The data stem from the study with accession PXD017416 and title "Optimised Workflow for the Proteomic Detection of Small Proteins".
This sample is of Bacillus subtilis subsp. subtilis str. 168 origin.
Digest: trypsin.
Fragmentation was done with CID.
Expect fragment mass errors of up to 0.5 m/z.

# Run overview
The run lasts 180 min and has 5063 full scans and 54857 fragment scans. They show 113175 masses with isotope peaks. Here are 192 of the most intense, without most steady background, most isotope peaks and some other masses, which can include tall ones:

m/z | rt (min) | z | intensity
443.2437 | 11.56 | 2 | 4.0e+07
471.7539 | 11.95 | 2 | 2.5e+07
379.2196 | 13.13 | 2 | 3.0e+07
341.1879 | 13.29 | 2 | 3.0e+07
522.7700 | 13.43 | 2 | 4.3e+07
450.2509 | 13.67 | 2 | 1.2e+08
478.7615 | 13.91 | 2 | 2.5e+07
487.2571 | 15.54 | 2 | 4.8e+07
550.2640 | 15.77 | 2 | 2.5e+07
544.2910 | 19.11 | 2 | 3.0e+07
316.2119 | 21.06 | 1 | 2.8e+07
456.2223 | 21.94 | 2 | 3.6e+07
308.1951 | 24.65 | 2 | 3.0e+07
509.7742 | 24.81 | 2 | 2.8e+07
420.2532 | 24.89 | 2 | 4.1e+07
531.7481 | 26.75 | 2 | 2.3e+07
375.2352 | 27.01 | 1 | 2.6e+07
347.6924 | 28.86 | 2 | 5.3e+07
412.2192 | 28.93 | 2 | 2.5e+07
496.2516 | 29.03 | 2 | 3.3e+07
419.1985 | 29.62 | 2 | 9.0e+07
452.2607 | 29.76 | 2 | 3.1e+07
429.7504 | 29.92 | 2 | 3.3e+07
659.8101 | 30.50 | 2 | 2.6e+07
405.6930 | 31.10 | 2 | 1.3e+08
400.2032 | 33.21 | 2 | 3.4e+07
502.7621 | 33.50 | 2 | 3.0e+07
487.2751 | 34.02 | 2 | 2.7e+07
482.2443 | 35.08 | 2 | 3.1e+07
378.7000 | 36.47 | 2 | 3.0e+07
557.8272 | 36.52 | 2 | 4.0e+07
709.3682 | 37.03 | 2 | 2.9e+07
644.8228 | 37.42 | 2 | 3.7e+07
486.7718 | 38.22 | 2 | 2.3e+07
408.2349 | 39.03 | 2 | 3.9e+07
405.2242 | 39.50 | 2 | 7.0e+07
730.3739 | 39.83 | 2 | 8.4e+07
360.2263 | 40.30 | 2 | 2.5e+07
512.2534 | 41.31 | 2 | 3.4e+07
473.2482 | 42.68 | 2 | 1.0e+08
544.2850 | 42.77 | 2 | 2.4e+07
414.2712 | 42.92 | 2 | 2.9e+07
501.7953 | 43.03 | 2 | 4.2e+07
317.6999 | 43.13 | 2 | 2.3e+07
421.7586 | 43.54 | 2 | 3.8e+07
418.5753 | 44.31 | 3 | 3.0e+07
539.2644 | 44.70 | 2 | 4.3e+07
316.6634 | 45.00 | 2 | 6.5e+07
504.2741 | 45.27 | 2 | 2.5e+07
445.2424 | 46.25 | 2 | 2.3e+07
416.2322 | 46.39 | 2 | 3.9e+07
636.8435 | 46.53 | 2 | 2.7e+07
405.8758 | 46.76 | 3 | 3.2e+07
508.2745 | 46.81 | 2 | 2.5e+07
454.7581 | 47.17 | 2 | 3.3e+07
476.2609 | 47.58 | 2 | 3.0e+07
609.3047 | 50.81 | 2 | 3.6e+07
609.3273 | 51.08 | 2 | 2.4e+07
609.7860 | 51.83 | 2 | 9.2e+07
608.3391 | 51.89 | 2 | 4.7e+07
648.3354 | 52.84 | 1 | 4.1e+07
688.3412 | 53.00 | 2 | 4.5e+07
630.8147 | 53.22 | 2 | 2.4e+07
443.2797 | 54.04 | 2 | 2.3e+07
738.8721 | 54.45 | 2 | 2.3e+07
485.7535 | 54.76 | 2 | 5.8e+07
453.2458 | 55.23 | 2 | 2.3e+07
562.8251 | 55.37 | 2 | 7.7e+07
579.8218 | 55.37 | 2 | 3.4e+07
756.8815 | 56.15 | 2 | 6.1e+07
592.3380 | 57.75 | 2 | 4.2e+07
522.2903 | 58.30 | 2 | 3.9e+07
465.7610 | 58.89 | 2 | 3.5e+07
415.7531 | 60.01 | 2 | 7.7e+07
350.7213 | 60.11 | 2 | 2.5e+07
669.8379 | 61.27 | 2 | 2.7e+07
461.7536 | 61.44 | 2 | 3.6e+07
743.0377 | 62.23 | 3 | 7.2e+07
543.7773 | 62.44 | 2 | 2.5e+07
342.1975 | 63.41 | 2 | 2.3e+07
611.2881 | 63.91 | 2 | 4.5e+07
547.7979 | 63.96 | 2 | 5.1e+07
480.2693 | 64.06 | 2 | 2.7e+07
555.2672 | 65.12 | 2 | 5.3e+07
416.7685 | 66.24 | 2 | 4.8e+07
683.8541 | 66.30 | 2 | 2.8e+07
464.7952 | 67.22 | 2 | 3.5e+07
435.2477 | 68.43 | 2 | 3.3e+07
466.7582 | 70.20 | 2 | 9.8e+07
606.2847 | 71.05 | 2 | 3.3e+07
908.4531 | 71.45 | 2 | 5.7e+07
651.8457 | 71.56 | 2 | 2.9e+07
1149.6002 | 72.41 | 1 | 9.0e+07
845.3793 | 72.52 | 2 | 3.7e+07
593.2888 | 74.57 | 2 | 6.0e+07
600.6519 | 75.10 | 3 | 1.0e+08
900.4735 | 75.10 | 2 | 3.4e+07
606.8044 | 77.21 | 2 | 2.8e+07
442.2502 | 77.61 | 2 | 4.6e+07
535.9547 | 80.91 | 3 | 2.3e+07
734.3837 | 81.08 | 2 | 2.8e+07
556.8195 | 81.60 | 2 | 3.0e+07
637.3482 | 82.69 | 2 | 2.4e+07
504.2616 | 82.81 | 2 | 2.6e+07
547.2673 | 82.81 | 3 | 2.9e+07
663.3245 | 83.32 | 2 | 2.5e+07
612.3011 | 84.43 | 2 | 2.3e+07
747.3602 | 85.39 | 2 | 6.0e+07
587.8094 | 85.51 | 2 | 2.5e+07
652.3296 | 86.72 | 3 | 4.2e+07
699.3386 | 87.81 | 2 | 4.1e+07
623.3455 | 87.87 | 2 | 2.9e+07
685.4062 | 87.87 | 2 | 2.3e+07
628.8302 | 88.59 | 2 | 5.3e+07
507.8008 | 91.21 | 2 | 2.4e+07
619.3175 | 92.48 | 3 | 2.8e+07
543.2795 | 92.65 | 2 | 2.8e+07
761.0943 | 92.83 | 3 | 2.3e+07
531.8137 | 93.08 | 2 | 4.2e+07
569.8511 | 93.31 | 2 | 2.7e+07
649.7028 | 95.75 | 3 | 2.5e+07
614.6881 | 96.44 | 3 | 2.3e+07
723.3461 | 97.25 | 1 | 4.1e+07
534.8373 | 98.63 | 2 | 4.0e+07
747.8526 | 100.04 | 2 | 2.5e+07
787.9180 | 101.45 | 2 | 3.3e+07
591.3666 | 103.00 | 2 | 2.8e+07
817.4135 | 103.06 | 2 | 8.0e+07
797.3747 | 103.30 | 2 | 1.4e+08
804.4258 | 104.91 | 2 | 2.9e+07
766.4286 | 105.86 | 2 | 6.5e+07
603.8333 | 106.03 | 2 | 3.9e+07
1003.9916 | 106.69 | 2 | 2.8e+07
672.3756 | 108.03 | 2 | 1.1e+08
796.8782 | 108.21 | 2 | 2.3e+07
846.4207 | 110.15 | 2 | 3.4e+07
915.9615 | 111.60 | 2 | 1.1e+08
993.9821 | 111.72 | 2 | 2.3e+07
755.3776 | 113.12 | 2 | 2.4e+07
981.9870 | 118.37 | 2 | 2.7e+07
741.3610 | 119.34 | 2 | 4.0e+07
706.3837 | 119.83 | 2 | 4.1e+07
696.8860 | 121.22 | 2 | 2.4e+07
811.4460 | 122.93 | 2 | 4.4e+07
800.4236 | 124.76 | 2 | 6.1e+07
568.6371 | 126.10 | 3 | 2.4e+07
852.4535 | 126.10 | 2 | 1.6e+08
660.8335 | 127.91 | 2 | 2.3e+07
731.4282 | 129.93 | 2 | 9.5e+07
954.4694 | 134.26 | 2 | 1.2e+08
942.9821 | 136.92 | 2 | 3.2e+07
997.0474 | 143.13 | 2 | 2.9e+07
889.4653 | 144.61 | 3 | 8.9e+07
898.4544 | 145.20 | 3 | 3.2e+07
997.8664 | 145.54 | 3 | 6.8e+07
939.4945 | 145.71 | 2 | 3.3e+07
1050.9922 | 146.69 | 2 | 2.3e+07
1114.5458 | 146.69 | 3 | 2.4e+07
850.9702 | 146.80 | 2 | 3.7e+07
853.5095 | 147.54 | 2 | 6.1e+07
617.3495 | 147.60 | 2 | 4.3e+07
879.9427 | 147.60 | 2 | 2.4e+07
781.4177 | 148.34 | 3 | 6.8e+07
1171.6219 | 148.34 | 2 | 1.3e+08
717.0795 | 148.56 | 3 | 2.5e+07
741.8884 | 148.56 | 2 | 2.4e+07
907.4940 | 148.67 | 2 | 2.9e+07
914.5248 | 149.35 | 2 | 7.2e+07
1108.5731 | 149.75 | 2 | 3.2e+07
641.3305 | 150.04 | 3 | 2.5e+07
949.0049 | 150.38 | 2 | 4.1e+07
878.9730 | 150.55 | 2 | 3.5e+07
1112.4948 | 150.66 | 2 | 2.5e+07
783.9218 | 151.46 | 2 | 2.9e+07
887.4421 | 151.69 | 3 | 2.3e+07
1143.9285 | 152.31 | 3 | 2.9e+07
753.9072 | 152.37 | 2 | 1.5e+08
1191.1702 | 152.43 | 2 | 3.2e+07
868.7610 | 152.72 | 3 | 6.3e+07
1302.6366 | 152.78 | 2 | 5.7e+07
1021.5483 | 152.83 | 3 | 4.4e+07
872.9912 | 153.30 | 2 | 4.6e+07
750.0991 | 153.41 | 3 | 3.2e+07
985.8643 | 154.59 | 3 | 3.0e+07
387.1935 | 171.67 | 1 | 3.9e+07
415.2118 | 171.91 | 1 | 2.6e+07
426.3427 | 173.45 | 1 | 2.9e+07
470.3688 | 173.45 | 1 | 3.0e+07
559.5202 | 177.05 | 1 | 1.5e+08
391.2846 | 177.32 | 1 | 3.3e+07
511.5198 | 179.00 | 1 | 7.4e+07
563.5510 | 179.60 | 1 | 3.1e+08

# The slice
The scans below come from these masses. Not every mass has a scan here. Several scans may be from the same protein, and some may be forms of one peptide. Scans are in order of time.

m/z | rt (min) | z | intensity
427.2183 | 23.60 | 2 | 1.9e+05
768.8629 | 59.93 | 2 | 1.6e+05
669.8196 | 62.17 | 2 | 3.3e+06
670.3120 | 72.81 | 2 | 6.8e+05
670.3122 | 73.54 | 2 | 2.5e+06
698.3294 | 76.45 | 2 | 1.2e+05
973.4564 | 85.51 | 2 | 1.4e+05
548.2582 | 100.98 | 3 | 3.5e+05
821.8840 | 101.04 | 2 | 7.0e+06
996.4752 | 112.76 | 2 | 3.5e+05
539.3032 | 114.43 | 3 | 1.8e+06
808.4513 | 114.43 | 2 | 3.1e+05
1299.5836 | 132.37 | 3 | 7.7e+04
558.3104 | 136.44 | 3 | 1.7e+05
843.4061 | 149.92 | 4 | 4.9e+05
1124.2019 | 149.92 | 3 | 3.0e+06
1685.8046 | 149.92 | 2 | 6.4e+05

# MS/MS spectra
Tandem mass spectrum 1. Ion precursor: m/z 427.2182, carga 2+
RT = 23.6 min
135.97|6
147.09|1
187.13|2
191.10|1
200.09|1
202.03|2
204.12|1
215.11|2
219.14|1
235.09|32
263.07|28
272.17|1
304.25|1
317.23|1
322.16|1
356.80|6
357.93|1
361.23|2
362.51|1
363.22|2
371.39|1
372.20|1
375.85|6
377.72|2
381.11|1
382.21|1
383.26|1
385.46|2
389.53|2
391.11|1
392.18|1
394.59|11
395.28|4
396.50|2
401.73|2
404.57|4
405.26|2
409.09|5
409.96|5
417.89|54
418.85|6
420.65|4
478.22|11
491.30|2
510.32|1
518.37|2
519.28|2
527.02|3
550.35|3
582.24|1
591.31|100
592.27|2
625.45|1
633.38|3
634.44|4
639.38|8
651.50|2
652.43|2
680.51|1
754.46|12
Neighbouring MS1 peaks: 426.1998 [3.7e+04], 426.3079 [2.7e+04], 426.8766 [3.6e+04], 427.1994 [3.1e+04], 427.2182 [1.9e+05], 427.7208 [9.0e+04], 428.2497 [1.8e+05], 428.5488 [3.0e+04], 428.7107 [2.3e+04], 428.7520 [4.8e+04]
Match: VYIDSEK - fairly high
From: Putative efflux system protein YvrP (yvrP, O35007)
Fragment ions: immonium Y 135.97 | a2 235.09 | b2 263.07 | y3 363.22 | prec-H2O^2 417.89 | y4 478.22 | a5 550.35 | y5 591.31 | y5 M+1 592.27 | y6 754.46

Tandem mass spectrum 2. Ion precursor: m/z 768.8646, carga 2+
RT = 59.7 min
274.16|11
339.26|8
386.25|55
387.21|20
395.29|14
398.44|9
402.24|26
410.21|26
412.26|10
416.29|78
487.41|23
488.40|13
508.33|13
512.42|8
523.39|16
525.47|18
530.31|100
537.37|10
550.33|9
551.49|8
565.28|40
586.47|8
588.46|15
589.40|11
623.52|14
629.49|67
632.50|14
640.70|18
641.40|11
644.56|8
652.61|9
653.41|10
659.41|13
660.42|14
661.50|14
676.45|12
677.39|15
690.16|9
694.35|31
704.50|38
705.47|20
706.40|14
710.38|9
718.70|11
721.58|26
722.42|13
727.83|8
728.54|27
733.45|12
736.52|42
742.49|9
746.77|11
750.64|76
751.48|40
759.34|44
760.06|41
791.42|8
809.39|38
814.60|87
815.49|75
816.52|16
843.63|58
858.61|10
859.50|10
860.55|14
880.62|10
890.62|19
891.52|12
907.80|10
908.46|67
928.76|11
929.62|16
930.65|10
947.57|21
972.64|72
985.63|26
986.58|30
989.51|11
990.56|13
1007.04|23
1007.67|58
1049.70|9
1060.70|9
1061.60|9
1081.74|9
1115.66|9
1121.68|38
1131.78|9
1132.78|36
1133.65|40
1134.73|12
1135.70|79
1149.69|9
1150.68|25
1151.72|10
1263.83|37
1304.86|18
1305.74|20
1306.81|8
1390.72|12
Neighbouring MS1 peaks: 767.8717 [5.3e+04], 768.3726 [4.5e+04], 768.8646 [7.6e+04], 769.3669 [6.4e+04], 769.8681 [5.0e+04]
Match: (cam)-TDQYEDVVNPATK - medium
From: Malonate-semialdehyde dehydrogenase (iolA, P42412), if the peptide is right
Fragment ions: b2 274.16 | b3 402.24 | y4 416.29 | y5-H2O 512.42 | y5 530.31 | a4 537.37 | b4 565.28 | y6 629.49 | y11^2 632.50 | b5-H2O 676.45 | b5-NH3 677.39 | y12^2 690.16 | b5 694.35 | y7 728.54 | prec-H2O^2 760.06 | b6-H2O 791.42 | b6 809.39 | y8 843.63 | b7 908.46 | y9 972.64 | b8-H2O 989.51 | b8-NH3 990.56 | b8 1007.67 | b9 1121.68 | y10 1135.70 | y11 1263.83 | b12 1390.72

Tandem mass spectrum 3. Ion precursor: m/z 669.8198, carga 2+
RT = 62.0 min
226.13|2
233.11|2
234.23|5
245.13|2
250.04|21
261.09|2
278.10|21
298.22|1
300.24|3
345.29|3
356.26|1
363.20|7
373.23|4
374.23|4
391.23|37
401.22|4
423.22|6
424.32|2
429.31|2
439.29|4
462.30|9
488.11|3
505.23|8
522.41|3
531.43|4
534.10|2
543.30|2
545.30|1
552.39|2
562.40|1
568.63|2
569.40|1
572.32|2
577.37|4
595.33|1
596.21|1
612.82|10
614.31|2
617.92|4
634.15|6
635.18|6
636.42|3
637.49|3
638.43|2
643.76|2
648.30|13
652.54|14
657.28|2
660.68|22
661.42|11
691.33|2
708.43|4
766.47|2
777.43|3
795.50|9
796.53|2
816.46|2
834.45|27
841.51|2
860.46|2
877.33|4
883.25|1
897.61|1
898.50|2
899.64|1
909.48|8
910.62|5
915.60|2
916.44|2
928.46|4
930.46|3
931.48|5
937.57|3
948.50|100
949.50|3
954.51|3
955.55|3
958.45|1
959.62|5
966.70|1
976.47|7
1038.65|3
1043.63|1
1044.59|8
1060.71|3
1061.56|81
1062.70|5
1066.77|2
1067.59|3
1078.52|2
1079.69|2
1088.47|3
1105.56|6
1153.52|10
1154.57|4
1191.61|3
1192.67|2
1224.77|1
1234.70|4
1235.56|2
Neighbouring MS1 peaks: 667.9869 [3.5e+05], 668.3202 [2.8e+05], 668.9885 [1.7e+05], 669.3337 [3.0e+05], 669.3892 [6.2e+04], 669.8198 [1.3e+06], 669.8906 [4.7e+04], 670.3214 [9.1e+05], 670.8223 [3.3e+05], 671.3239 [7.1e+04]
Match: NYINGEWVESK - high
From: Malonate-semialdehyde dehydrogenase (iolA, P42412)
Fragment ions: y2 234.23 | a2 250.04 | b2 278.10 | y3-H2O 345.29 | b3-H2O 373.23 | b3 391.23 | y4 462.30 | b4 505.23 | y9^2 531.43 | y10^2 612.82 | y5 648.30 | prec-H2O^2 660.68 | b6 691.33 | y6 777.43 | y7-H2O 816.46 | y7 834.45 | b7-NH3 860.46 | b7 877.33 | y8-H2O 930.46 | y8-NH3 931.48 | y8 948.50 | y8 M+1 949.50 | b8 976.47 | y9-NH3 1044.59 | y9 1061.56 | y9 M+1 1062.70 | b9-NH3 1088.47 | b9 1105.56

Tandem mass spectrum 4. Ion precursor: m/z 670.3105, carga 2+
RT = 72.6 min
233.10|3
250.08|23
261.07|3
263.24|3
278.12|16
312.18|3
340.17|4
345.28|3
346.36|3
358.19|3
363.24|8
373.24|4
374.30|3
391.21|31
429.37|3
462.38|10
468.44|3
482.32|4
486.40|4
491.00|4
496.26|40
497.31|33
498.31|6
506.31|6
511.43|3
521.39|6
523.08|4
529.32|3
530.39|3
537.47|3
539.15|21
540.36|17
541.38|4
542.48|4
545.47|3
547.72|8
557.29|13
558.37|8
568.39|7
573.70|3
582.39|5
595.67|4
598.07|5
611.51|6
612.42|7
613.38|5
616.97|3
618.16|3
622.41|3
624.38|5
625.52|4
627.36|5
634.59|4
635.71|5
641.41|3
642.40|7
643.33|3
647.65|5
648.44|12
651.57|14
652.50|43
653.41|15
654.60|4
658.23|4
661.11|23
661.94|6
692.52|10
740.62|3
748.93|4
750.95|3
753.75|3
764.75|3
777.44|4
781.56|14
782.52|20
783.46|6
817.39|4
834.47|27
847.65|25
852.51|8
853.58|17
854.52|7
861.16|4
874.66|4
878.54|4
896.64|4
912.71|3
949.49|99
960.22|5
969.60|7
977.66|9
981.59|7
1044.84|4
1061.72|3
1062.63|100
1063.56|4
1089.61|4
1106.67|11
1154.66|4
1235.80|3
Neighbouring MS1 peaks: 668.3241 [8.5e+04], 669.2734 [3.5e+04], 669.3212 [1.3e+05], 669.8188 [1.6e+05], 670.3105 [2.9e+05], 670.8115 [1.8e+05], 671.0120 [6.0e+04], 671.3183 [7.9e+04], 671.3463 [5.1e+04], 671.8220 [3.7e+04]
Compared with scan 3, the neutral mass is about 0.98 Da heavier. The peaks in common include scan 3's b2, b3, y4, y5, y6 and y7.
Match: NYIN(deam)GEWVESK - high
From: Malonate-semialdehyde dehydrogenase (iolA, P42412)
Fragment ions: a2 250.08 | b2 278.12 | y3-H2O 345.28 | b3-H2O 373.24 | b3 391.21 | y4 462.38 | b4 506.31 | y5 648.44 | b6 692.52 | y6 777.44 | y7 834.47 | b7 878.54 | y8 949.49 | b8 977.66 | y9 1062.63 | y9 M+1 1063.56 | b9-NH3 1089.61 | b9 1106.67

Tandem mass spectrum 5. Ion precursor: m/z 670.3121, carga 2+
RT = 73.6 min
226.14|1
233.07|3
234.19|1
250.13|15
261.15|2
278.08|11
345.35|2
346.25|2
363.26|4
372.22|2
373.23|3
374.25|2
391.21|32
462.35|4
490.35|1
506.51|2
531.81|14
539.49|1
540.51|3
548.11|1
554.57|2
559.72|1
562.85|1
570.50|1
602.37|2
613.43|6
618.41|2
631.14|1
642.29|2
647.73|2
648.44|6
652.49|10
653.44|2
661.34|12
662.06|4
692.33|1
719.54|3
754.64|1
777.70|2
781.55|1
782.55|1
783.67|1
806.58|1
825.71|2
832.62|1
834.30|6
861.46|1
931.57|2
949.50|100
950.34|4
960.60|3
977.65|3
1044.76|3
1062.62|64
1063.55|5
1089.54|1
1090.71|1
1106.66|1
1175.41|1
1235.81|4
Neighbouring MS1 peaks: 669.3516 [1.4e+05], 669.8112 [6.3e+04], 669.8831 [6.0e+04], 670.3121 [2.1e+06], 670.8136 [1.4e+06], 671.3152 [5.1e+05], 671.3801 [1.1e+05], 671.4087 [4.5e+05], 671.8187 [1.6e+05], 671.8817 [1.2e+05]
Same precursor as scan 4. Recurring here: scan 4's b2, b3, b8, y4, y5, y8 and y9.
Match: NYIN(deam)GEWVESK - high
From: Malonate-semialdehyde dehydrogenase (iolA, P42412)
Fragment ions: a2 250.13 | b2 278.08 | y3-H2O 345.35 | b3-H2O 373.23 | b3 391.21 | y4 462.35 | y9^2 531.81 | y10^2 613.43 | y5 648.44 | prec-H2O^2 661.34 | y8 949.50 | y8 M+1 950.34 | b8-NH3 960.60 | b8 977.65 | y9 1062.62 | y9 M+1 1063.55

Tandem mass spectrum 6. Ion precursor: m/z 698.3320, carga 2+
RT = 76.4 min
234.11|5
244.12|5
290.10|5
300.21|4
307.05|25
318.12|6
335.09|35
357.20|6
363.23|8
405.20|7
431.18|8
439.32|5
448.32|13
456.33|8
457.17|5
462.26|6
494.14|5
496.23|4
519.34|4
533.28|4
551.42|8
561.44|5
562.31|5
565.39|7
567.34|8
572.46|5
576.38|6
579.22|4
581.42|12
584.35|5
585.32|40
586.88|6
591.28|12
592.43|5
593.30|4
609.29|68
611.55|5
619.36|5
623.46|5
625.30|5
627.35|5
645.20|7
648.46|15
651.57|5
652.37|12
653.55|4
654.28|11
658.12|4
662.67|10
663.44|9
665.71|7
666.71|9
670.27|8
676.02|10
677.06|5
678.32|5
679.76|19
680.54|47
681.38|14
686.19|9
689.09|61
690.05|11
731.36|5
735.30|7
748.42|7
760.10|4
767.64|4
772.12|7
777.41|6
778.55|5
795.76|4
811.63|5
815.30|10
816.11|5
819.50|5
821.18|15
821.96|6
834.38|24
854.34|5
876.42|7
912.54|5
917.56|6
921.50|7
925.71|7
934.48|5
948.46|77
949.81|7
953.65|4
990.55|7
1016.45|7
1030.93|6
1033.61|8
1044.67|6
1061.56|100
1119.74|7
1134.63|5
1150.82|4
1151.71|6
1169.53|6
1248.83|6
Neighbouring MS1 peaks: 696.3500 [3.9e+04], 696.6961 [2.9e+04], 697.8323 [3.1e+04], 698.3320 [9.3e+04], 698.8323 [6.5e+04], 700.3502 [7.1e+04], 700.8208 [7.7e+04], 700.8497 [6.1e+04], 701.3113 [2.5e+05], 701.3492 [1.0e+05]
Against scan 3, this peptide measures about 57.02 Da heavier. Shared peaks include that scan's y2, y4, y5, y6, y7, y8 and y9. Shifted by that mass: scan 3's b2 to 335.09, b3 to 448.32, b4 to 562.31, b6 to 748.42, b7 to 934.48.
Match: (cam)-NYINGEWVESK - low
From: Malonate-semialdehyde dehydrogenase (iolA, P42412), if the peptide is right
Fragment ions: y2 234.11 | a2 307.05 | b2-NH3 318.12 | b2 335.09 | y3 363.23 | b3-NH3 431.18 | b3 448.32 | y4 462.26 | b4 562.31 | a5 591.28 | b5 619.36 | y5 648.46 | prec-H2O^2 689.09 | b6-NH3 731.36 | b6 748.42 | y6 777.41 | y7 834.38 | b7 934.48 | y8 948.46 | b8-NH3 1016.45 | b8 1033.61 | y9 1061.56

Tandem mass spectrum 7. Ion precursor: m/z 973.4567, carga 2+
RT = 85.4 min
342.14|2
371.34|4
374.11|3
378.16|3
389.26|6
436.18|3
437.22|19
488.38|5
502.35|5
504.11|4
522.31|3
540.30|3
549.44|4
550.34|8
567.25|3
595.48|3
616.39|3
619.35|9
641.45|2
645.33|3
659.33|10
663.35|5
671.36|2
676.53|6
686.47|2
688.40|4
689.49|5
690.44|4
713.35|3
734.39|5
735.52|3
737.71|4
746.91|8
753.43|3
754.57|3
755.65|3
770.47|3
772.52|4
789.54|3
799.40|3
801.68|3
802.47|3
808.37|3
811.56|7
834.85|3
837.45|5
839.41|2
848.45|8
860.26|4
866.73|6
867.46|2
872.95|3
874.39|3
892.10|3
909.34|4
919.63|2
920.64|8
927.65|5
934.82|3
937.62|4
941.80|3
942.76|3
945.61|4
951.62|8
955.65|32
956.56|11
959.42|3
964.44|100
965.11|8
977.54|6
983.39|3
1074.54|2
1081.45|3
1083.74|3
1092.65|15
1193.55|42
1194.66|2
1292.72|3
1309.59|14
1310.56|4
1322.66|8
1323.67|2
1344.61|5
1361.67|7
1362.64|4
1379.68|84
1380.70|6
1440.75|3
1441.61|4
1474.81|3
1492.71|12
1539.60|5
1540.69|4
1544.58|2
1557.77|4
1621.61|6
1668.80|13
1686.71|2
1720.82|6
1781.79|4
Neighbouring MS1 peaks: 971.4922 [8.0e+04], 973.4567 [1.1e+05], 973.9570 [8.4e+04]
Match: QPVEIGETDENDMVEIK - high
From: Putative efflux system protein YvrP (yvrP, O35007)
Fragment ions: y3-H2O 371.34 | y3 389.26 | b4-H2O 436.18 | b4-NH3 437.22 | y4 488.38 | b5-NH3 550.34 | b5 567.25 | y5 619.35 | y6 734.39 | y13^2 746.91 | b7 753.43 | b8-NH3 837.45 | y7 848.45 | y8-H2O 959.42 | prec-H2O^2 964.44 | y8 977.54 | y9-H2O 1074.54 | b10-NH3 1081.45 | y9 1092.65 | y10 1193.55 | b12-H2O 1309.59 | y11 1322.66 | y11 M+1 1323.67 | y12-H2O 1361.67 | y12 1379.68 | y12 M+1 1380.70 | b13-NH3 1441.61 | y13 1492.71 | b14-H2O 1539.60 | b14 1557.77 | b15-H2O 1668.80 | b15 1686.71 | y15 1720.82 | b16-H2O 1781.79

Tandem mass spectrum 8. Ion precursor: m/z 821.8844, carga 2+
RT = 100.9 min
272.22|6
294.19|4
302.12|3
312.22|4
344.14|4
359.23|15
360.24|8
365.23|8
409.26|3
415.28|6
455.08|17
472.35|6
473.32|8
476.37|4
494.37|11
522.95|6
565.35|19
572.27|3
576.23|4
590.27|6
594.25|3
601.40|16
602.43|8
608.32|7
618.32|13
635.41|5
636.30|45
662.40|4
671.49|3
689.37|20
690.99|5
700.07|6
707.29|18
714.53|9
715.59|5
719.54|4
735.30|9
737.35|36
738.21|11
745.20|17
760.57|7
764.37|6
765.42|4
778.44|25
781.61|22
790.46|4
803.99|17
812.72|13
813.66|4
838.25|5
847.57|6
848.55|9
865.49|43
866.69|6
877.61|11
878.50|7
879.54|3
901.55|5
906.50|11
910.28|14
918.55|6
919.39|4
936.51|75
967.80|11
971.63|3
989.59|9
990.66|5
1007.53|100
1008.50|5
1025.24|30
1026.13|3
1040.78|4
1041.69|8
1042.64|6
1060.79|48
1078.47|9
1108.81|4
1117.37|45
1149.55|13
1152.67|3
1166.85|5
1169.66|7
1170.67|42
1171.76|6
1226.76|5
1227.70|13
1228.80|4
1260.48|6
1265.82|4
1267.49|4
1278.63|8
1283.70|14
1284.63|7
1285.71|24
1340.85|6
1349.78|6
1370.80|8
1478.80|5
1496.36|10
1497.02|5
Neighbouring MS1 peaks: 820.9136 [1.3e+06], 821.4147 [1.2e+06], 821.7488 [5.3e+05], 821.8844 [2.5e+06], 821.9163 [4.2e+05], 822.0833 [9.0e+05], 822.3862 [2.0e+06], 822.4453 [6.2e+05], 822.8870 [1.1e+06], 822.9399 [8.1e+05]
Match: EDIDYAAQTAAEAFK - high
From: Malonate-semialdehyde dehydrogenase (iolA, P42412)
Fragment ions: y2 294.19 | y3 365.23 | b4-H2O 455.08 | b4 473.32 | y4-H2O 476.37 | y4 494.37 | y5 565.35 | a5 608.32 | b5-H2O or y6-H2O 618.32 | b5 or y6 636.30 | b6-H2O 689.37 | y13^2 700.07 | b6 707.29 | y7 737.35 | y7 M+1 738.21 | b7 778.44 | y8-H2O 847.57 | y8-NH3 848.55 | y8 865.49 | b8 906.50 | y9-H2O 918.55 | y9 936.51 | y10-H2O 989.59 | y10-H2O M+1 990.66 | y10 1007.53 | y10 M+1 1008.50 | b10 1078.47 | b11 1149.55 | y11-H2O 1152.67 | y11 1170.67 | y11 M+1 1171.76 | b12-H2O 1260.48 | b12 1278.63 | y12 1285.71 | b13 1349.78 | b14-H2O 1478.80

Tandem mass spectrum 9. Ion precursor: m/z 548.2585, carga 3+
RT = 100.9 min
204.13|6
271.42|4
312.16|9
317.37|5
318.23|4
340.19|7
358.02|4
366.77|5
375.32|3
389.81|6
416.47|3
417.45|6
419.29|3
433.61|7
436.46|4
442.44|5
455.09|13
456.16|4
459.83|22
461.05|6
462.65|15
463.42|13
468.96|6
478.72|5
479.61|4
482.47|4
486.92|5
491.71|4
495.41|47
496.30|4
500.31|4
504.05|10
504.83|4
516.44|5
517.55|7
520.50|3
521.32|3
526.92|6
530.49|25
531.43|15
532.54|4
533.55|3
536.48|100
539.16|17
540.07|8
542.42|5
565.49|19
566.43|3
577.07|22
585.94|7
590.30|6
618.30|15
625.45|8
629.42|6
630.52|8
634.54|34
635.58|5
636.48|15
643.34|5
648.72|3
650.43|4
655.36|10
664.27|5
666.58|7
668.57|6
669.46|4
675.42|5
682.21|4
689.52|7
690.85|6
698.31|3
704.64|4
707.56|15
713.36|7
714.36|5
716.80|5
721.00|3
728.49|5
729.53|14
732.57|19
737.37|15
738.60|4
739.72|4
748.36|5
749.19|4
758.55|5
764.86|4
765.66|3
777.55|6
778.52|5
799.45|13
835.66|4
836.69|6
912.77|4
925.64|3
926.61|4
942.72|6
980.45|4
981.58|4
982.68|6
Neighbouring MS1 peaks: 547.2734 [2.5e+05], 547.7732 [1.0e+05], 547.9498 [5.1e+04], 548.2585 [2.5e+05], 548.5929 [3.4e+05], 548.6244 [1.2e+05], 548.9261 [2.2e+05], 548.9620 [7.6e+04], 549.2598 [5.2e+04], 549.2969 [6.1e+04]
Same neutral mass as scan 8, at another charge and at about the same time. Shared peaks include scan 8's b6, y5 and y7.
Match: EDIDYAAQTAAEAFK - high
From: Malonate-semialdehyde dehydrogenase (iolA, P42412)
Fragment ions: b9-H2O^2 or y10-H2O^2 495.41 | y5 565.49 | y5 M+1 566.43 | y11-H2O^2 577.07 | b5-H2O or y6-H2O 618.30 | y12-H2O^2 634.54 | y6 or b5 636.48 | b6 707.56 | y7 737.37

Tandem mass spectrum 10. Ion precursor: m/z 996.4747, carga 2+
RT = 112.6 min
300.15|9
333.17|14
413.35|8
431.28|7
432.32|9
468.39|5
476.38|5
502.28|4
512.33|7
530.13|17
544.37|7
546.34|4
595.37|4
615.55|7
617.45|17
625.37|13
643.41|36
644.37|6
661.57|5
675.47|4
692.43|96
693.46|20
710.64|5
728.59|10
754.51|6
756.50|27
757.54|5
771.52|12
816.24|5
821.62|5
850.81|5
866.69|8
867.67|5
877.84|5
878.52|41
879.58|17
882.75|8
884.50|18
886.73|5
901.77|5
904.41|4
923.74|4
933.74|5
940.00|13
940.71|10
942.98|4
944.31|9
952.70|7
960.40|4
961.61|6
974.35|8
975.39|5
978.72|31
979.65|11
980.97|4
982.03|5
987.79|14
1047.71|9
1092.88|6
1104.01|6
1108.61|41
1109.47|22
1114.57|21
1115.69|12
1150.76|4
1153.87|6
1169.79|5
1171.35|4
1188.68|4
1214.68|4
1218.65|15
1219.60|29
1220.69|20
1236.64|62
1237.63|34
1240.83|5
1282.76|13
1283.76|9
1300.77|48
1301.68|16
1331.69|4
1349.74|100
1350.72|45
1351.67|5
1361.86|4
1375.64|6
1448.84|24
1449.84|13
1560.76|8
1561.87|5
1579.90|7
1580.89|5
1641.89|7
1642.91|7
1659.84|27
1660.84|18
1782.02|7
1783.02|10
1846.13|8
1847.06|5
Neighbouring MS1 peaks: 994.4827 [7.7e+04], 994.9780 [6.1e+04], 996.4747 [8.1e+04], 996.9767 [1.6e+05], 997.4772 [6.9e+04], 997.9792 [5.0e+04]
Match: LPSDMVIQDDGEPYVWK - high
From: Putative efflux system protein YvrP (yvrP, O35007)
Fragment ions: y2 333.17 | b4 413.35 | y3 432.32 | b5 544.37 | y4 595.37 | a6 615.55 | b6-H2O 625.37 | b6 643.41 | b6 M+1 644.37 | y5 692.43 | y5 M+1 693.46 | a7 728.59 | b7 756.50 | b7 M+1 757.54 | y6 821.62 | y7 878.52 | y7 M+1 879.58 | b8 884.50 | y16^2 940.00 | prec-H2O^2 987.79 | y9 1108.61 | y9 M+1 1109.47 | b10 1114.57 | b10 M+1 1115.69 | y10-H2O 1218.65 | y10-NH3 1219.60 | y10-NH3 M+1 1220.69 | y10 1236.64 | y10 M+1 1237.63 | b12-H2O 1282.76 | b12-H2O M+1 1283.76 | b12 1300.77 | b12 M+1 1301.68 | y11-H2O 1331.69 | y11 1349.74 | y11 M+1 1350.72 | y12 1448.84 | y12 M+1 1449.84 | b14 1560.76 | y13 1579.90 | y13 M+1 1580.89 | b15-H2O 1641.89 | b15 1659.84 | b15 M+1 1660.84 | y15 1782.02 | y15 M+1 1783.02

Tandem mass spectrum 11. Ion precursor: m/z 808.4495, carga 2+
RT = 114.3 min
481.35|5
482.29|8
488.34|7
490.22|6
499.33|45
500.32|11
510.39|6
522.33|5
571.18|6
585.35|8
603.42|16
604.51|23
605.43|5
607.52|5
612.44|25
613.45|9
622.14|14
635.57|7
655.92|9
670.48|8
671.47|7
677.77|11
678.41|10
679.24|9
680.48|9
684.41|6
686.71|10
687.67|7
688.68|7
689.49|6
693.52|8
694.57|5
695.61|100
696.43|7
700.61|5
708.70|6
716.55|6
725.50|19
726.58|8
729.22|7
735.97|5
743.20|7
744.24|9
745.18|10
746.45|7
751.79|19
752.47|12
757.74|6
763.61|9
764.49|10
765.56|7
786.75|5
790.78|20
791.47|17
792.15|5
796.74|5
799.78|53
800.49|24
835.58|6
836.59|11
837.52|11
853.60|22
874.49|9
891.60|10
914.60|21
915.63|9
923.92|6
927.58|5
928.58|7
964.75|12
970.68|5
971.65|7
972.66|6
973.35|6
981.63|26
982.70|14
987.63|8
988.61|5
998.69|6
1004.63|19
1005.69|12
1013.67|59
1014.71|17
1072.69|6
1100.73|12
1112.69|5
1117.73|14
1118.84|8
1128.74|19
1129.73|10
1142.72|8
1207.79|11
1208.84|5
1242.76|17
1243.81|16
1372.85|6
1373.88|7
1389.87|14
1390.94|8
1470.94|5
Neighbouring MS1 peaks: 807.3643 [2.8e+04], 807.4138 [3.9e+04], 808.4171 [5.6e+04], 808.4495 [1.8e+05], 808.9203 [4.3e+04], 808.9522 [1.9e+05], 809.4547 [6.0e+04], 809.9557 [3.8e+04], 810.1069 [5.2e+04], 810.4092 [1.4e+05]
Match: ILFNFQQLLSQHK - high
From: Malonate-semialdehyde dehydrogenase (iolA, P42412)
Fragment ions: y4-H2O 481.35 | y4-NH3 482.29 | b4 488.34 | y4 499.33 | y4 M+1 500.32 | a5 607.52 | y5 612.44 | y5 M+1 613.45 | y10^2 622.14 | b5 635.57 | y11^2 695.61 | y6 725.50 | y6 M+1 726.58 | b6-NH3 746.45 | b6 763.61 | prec-H2O^2 799.78 | y7-H2O 835.58 | y7-NH3 836.59 | y7 853.60 | b7-NH3 874.49 | b7 891.60 | y8 981.63 | y8 M+1 982.70 | b8-NH3 987.63 | b8-NH3 M+1 988.61 | b8 1004.63 | b8 M+1 1005.69 | b9-NH3 1100.73 | b9 1117.73 | b9 M+1 1118.84 | y9 1128.74 | y9 M+1 1129.73 | y10 1242.76 | y10 M+1 1243.81 | y11-NH3 1372.85 | y11 1389.87 | y11 M+1 1390.94

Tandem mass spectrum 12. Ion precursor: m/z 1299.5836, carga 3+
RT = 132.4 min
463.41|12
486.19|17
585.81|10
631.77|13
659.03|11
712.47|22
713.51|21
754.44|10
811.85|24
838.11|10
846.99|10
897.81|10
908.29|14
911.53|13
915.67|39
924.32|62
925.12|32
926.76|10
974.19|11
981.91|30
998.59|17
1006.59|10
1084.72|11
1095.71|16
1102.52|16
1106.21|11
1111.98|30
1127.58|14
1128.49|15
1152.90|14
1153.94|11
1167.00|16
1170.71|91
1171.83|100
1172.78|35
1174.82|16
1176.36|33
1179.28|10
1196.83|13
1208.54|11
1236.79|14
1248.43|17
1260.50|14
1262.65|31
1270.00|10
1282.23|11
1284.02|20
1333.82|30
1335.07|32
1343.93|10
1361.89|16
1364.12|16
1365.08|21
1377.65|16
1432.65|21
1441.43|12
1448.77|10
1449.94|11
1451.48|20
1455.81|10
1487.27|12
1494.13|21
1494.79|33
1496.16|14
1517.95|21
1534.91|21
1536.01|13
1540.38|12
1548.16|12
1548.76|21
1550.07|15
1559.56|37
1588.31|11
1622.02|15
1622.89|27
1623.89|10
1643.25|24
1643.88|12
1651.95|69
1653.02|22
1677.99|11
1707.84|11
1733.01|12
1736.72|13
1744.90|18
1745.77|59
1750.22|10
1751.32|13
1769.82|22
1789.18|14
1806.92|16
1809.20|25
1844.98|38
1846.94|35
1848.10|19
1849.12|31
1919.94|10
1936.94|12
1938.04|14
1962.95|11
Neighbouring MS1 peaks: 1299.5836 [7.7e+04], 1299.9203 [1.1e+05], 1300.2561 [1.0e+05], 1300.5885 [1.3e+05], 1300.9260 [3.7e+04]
Match: LPAGAGEGEESESFADEEMNPQSSNYPFTILLDSHK - fairly high
From: Putative efflux system protein YvrP (yvrP, O35007)
Fragment ions: y4 486.19 | y6 712.47 | b10 911.53 | y24^3 or y16^2 924.32 | y8 926.76 | b11 998.59 | b12 1127.58 | y10 1170.71 | y11 1333.82 | b26^2 1364.12 | b15 1432.65 | y26^2 1494.13 | y13 1534.91 | y13 M+1 1536.01 | y14 1622.02 | y28^2 1622.89 | y16 1846.94 | y16 M+1 1848.10 | b19 1936.94 | b19 M+1 1938.04

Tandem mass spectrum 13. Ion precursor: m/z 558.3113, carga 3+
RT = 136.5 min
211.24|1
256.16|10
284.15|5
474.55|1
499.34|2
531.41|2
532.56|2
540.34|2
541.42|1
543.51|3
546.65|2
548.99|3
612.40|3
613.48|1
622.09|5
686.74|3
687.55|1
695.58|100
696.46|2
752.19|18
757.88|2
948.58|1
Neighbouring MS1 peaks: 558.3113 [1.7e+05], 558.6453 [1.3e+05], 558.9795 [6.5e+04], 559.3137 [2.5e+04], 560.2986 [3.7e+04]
Compared with scan 11, this peptide measures about 57.03 Da heavier. Recurring here: scan 11's y4, y5 and y10^2. Moved by the same mass: that scan's b7 to 948.58.
Match: (cam)-ILFNFQQLLSQHK - fairly high
From: Malonate-semialdehyde dehydrogenase (iolA, P42412)
Fragment ions: a2 256.16 | y4 499.34 | y5 612.40 | y5 M+1 613.48 | y10^2 622.09 | y11^2 or b11^2 695.58 | y12^2 752.19 | b7 948.58

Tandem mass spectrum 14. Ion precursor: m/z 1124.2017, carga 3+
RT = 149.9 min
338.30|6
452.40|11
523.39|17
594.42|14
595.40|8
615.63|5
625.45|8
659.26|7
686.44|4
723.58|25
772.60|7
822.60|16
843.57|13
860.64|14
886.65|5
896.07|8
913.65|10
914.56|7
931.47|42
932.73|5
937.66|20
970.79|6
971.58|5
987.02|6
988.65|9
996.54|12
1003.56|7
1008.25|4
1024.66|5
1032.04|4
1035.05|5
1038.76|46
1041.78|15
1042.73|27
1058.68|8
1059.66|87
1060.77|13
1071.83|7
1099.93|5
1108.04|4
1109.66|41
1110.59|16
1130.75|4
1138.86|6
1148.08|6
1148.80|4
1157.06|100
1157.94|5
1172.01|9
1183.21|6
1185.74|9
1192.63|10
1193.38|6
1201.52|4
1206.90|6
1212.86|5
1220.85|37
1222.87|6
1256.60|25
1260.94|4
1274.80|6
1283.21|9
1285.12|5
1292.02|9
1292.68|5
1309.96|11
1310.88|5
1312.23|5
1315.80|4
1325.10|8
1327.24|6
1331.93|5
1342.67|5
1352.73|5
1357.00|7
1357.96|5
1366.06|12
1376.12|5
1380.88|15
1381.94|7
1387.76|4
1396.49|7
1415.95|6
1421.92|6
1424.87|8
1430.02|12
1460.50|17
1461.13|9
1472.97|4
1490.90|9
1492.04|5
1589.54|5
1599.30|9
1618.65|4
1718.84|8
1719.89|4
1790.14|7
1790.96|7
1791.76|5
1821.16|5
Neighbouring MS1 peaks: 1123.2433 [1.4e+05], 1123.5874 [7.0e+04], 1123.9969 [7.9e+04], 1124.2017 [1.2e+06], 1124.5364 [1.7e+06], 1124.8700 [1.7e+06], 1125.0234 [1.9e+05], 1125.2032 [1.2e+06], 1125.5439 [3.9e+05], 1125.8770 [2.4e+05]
Match: GIENVEFAAGAPSLMMGDSLASIATDVEAANYR - high
From: Malonate-semialdehyde dehydrogenase (iolA, P42412)
Fragment ions: y2 338.30 | y3 452.40 | y4 523.39 | y5 594.42 | b6-NH3 625.45 | y6 723.58 | b7-NH3 772.60 | y7 822.60 | b8-NH3 843.57 | b8 860.64 | b18^2 896.07 | b9-H2O 913.65 | b9 931.47 | y8 937.66 | b10 988.65 | y19^2 1008.25 | y9 1038.76 | b11-H2O 1041.78 | b11-NH3 1042.73 | b11 1059.66 | b11 M+1 1060.77 | y10 1109.66 | y10 M+1 1110.59 | y24^2 1220.85 | y11 1222.87 | y26^2 1292.02 | y12 1309.96 | y12 M+1 1310.88 | y13 1380.88 | y13 M+1 1381.94 | b29^2 1424.87 | y28^2 1430.02 | b30^2 1460.50

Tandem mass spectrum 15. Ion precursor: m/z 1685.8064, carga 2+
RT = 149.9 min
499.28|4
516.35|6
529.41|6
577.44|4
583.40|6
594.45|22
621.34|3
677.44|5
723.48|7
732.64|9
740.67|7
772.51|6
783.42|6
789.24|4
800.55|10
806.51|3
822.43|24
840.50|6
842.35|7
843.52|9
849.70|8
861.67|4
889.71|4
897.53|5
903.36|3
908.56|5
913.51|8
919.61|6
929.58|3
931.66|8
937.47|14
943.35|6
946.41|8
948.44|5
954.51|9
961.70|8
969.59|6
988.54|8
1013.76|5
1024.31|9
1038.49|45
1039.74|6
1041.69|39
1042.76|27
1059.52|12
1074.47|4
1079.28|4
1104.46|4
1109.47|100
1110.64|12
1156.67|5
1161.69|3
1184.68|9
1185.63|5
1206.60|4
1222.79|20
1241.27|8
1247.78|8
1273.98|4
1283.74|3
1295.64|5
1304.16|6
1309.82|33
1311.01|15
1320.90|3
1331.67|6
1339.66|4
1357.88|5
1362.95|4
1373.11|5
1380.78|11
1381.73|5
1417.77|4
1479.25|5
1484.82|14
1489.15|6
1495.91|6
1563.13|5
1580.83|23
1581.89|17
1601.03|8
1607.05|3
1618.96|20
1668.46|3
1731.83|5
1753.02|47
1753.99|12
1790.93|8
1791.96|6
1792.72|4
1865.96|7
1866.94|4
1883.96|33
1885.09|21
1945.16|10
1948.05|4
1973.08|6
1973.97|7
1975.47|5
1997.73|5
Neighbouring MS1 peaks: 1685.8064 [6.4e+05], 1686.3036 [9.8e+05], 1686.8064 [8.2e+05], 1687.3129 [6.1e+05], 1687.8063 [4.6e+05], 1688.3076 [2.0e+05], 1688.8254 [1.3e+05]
Same neutral mass as scan 14, at another charge and at about the same time. The peaks in common include scan 14's y6, y7, y8, y9, y10, y11, y12 and y13.
Match: GIENVEFAAGAPSLMMGDSLASIATDVEAANYR - high
From: Malonate-semialdehyde dehydrogenase (iolA, P42412)
Fragment ions: y5-NH3 577.44 | y5 594.45 | y6 723.48 | b7-NH3 772.51 | y7 822.43 | b8-H2O 842.35 | b8-NH3 843.52 | b9-H2O 913.51 | y8-H2O 919.61 | b9 931.66 | y8 937.47 | b10 988.54 | y9 1038.49 | b11-H2O 1041.69 | b11-H2O M+1 1042.76 | b11 1059.52 | y10 1109.47 | y10 M+1 1110.64 | b12 1156.67 | y11 1222.79 | y12 1309.82 | y12 M+1 1311.01 | b14-NH3 1339.66 | y13 1380.78 | y13 M+1 1381.73 | y29^2 1479.25 | y15 1580.83 | y15 M+1 1581.89 | y31^2 1601.03 | b16 1618.96 | y17 1753.02 | y17 M+1 1753.99 | b18 1790.93 | b18 M+1 1791.96 | y18-H2O 1865.96 | y18 1883.96 | y18 M+1 1885.09 | b20-H2O 1973.08

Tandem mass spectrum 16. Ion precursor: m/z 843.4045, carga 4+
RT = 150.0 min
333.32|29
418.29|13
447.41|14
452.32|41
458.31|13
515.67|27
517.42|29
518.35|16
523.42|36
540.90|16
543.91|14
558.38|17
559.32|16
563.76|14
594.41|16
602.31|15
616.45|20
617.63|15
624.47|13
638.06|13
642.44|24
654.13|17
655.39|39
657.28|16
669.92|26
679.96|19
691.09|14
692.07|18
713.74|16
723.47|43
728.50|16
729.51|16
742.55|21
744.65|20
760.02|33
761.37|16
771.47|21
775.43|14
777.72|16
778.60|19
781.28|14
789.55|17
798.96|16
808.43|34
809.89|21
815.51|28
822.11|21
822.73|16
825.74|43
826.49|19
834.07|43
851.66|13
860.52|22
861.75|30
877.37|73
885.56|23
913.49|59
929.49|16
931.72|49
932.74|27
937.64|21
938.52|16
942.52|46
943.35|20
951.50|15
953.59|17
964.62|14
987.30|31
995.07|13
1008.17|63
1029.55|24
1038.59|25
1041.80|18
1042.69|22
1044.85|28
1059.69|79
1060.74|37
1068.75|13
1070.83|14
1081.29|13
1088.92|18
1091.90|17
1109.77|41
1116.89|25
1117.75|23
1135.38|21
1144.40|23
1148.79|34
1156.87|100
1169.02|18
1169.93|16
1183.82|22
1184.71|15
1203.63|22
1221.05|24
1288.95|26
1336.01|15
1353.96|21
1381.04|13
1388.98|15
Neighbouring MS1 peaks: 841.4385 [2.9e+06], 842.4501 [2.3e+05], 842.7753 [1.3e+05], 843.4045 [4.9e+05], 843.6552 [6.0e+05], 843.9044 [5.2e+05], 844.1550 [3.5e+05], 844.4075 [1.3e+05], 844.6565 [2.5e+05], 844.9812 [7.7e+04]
The same neutral mass as scan 14, at another charge and at about the same time. The peaks in common include that scan's y5, y6, y7, y8, y9, y10, y19^2 and y24^2.
Match: GIENVEFAAGAPSLMMGDSLASIATDVEAANYR - high
From: Malonate-semialdehyde dehydrogenase (iolA, P42412)
Fragment ions: y3 452.32 | y4 523.42 | y5 594.41 | b6-H2O 624.47 | b6 642.44 | y12^2 655.39 | y6 723.47 | b7 789.55 | y7 822.73 | b8 860.52 | y17^2 877.37 | b9 931.72 | b9 M+1 932.74 | y8 937.64 | y8 M+1 938.52 | y18^2 942.52 | b20-H2O^2 987.30 | y19^2 1008.17 | y9 1038.59 | b11-NH3 1042.69 | b11 1059.69 | b11 M+1 1060.74 | y10 1109.77 | y22^2 1156.87 | y24^2 1221.05

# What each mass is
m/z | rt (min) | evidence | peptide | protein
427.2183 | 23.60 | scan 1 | VYIDSEK | yvrP
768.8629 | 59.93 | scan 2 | (cam)-TDQYEDVVNPATK (uncertain) | iolA, if the peptide is right
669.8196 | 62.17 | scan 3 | NYINGEWVESK | iolA
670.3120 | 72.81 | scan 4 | NYIN(deam)GEWVESK | iolA
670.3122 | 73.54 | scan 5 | NYIN(deam)GEWVESK | iolA
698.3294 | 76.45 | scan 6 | (cam)-NYINGEWVESK (uncertain) | iolA, if the peptide is right
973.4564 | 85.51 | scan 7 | QPVEIGETDENDMVEIK | yvrP
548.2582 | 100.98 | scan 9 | EDIDYAAQTAAEAFK | iolA
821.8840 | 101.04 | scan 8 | EDIDYAAQTAAEAFK | iolA
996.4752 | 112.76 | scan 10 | LPSDMVIQDDGEPYVWK | yvrP
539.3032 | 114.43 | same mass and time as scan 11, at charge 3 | ILFNFQQLLSQHK | iolA
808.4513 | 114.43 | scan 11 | ILFNFQQLLSQHK | iolA
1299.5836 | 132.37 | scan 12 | LPAGAGEGEESESFADEEMNPQSSNYPFTILLDSHK | yvrP
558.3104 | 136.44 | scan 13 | (cam)-ILFNFQQLLSQHK | iolA
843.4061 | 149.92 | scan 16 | GIENVEFAAGAPSLMMGDSLASIATDVEAANYR | iolA
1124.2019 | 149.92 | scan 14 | GIENVEFAAGAPSLMMGDSLASIATDVEAANYR | iolA
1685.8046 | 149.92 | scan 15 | GIENVEFAAGAPSLMMGDSLASIATDVEAANYR | iolA

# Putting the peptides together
- Scans 1, 7, 10 and 12: 4 peptides of Putative efflux system protein YvrP (yvrP, O35007). These scans cover residues 74-80, 267-302, 326-342 and 352-368 of its 397 residues.
- Scans 3, 4, 5, 8, 9, 11, 13, 14, 15 and 16: 4 peptides of Malonate-semialdehyde dehydrogenase (iolA, P42412). These scans cover residues 9-19, 44-58, 71-83 and 108-140 of its 487 residues. Scans 2 and 6 may belong here too.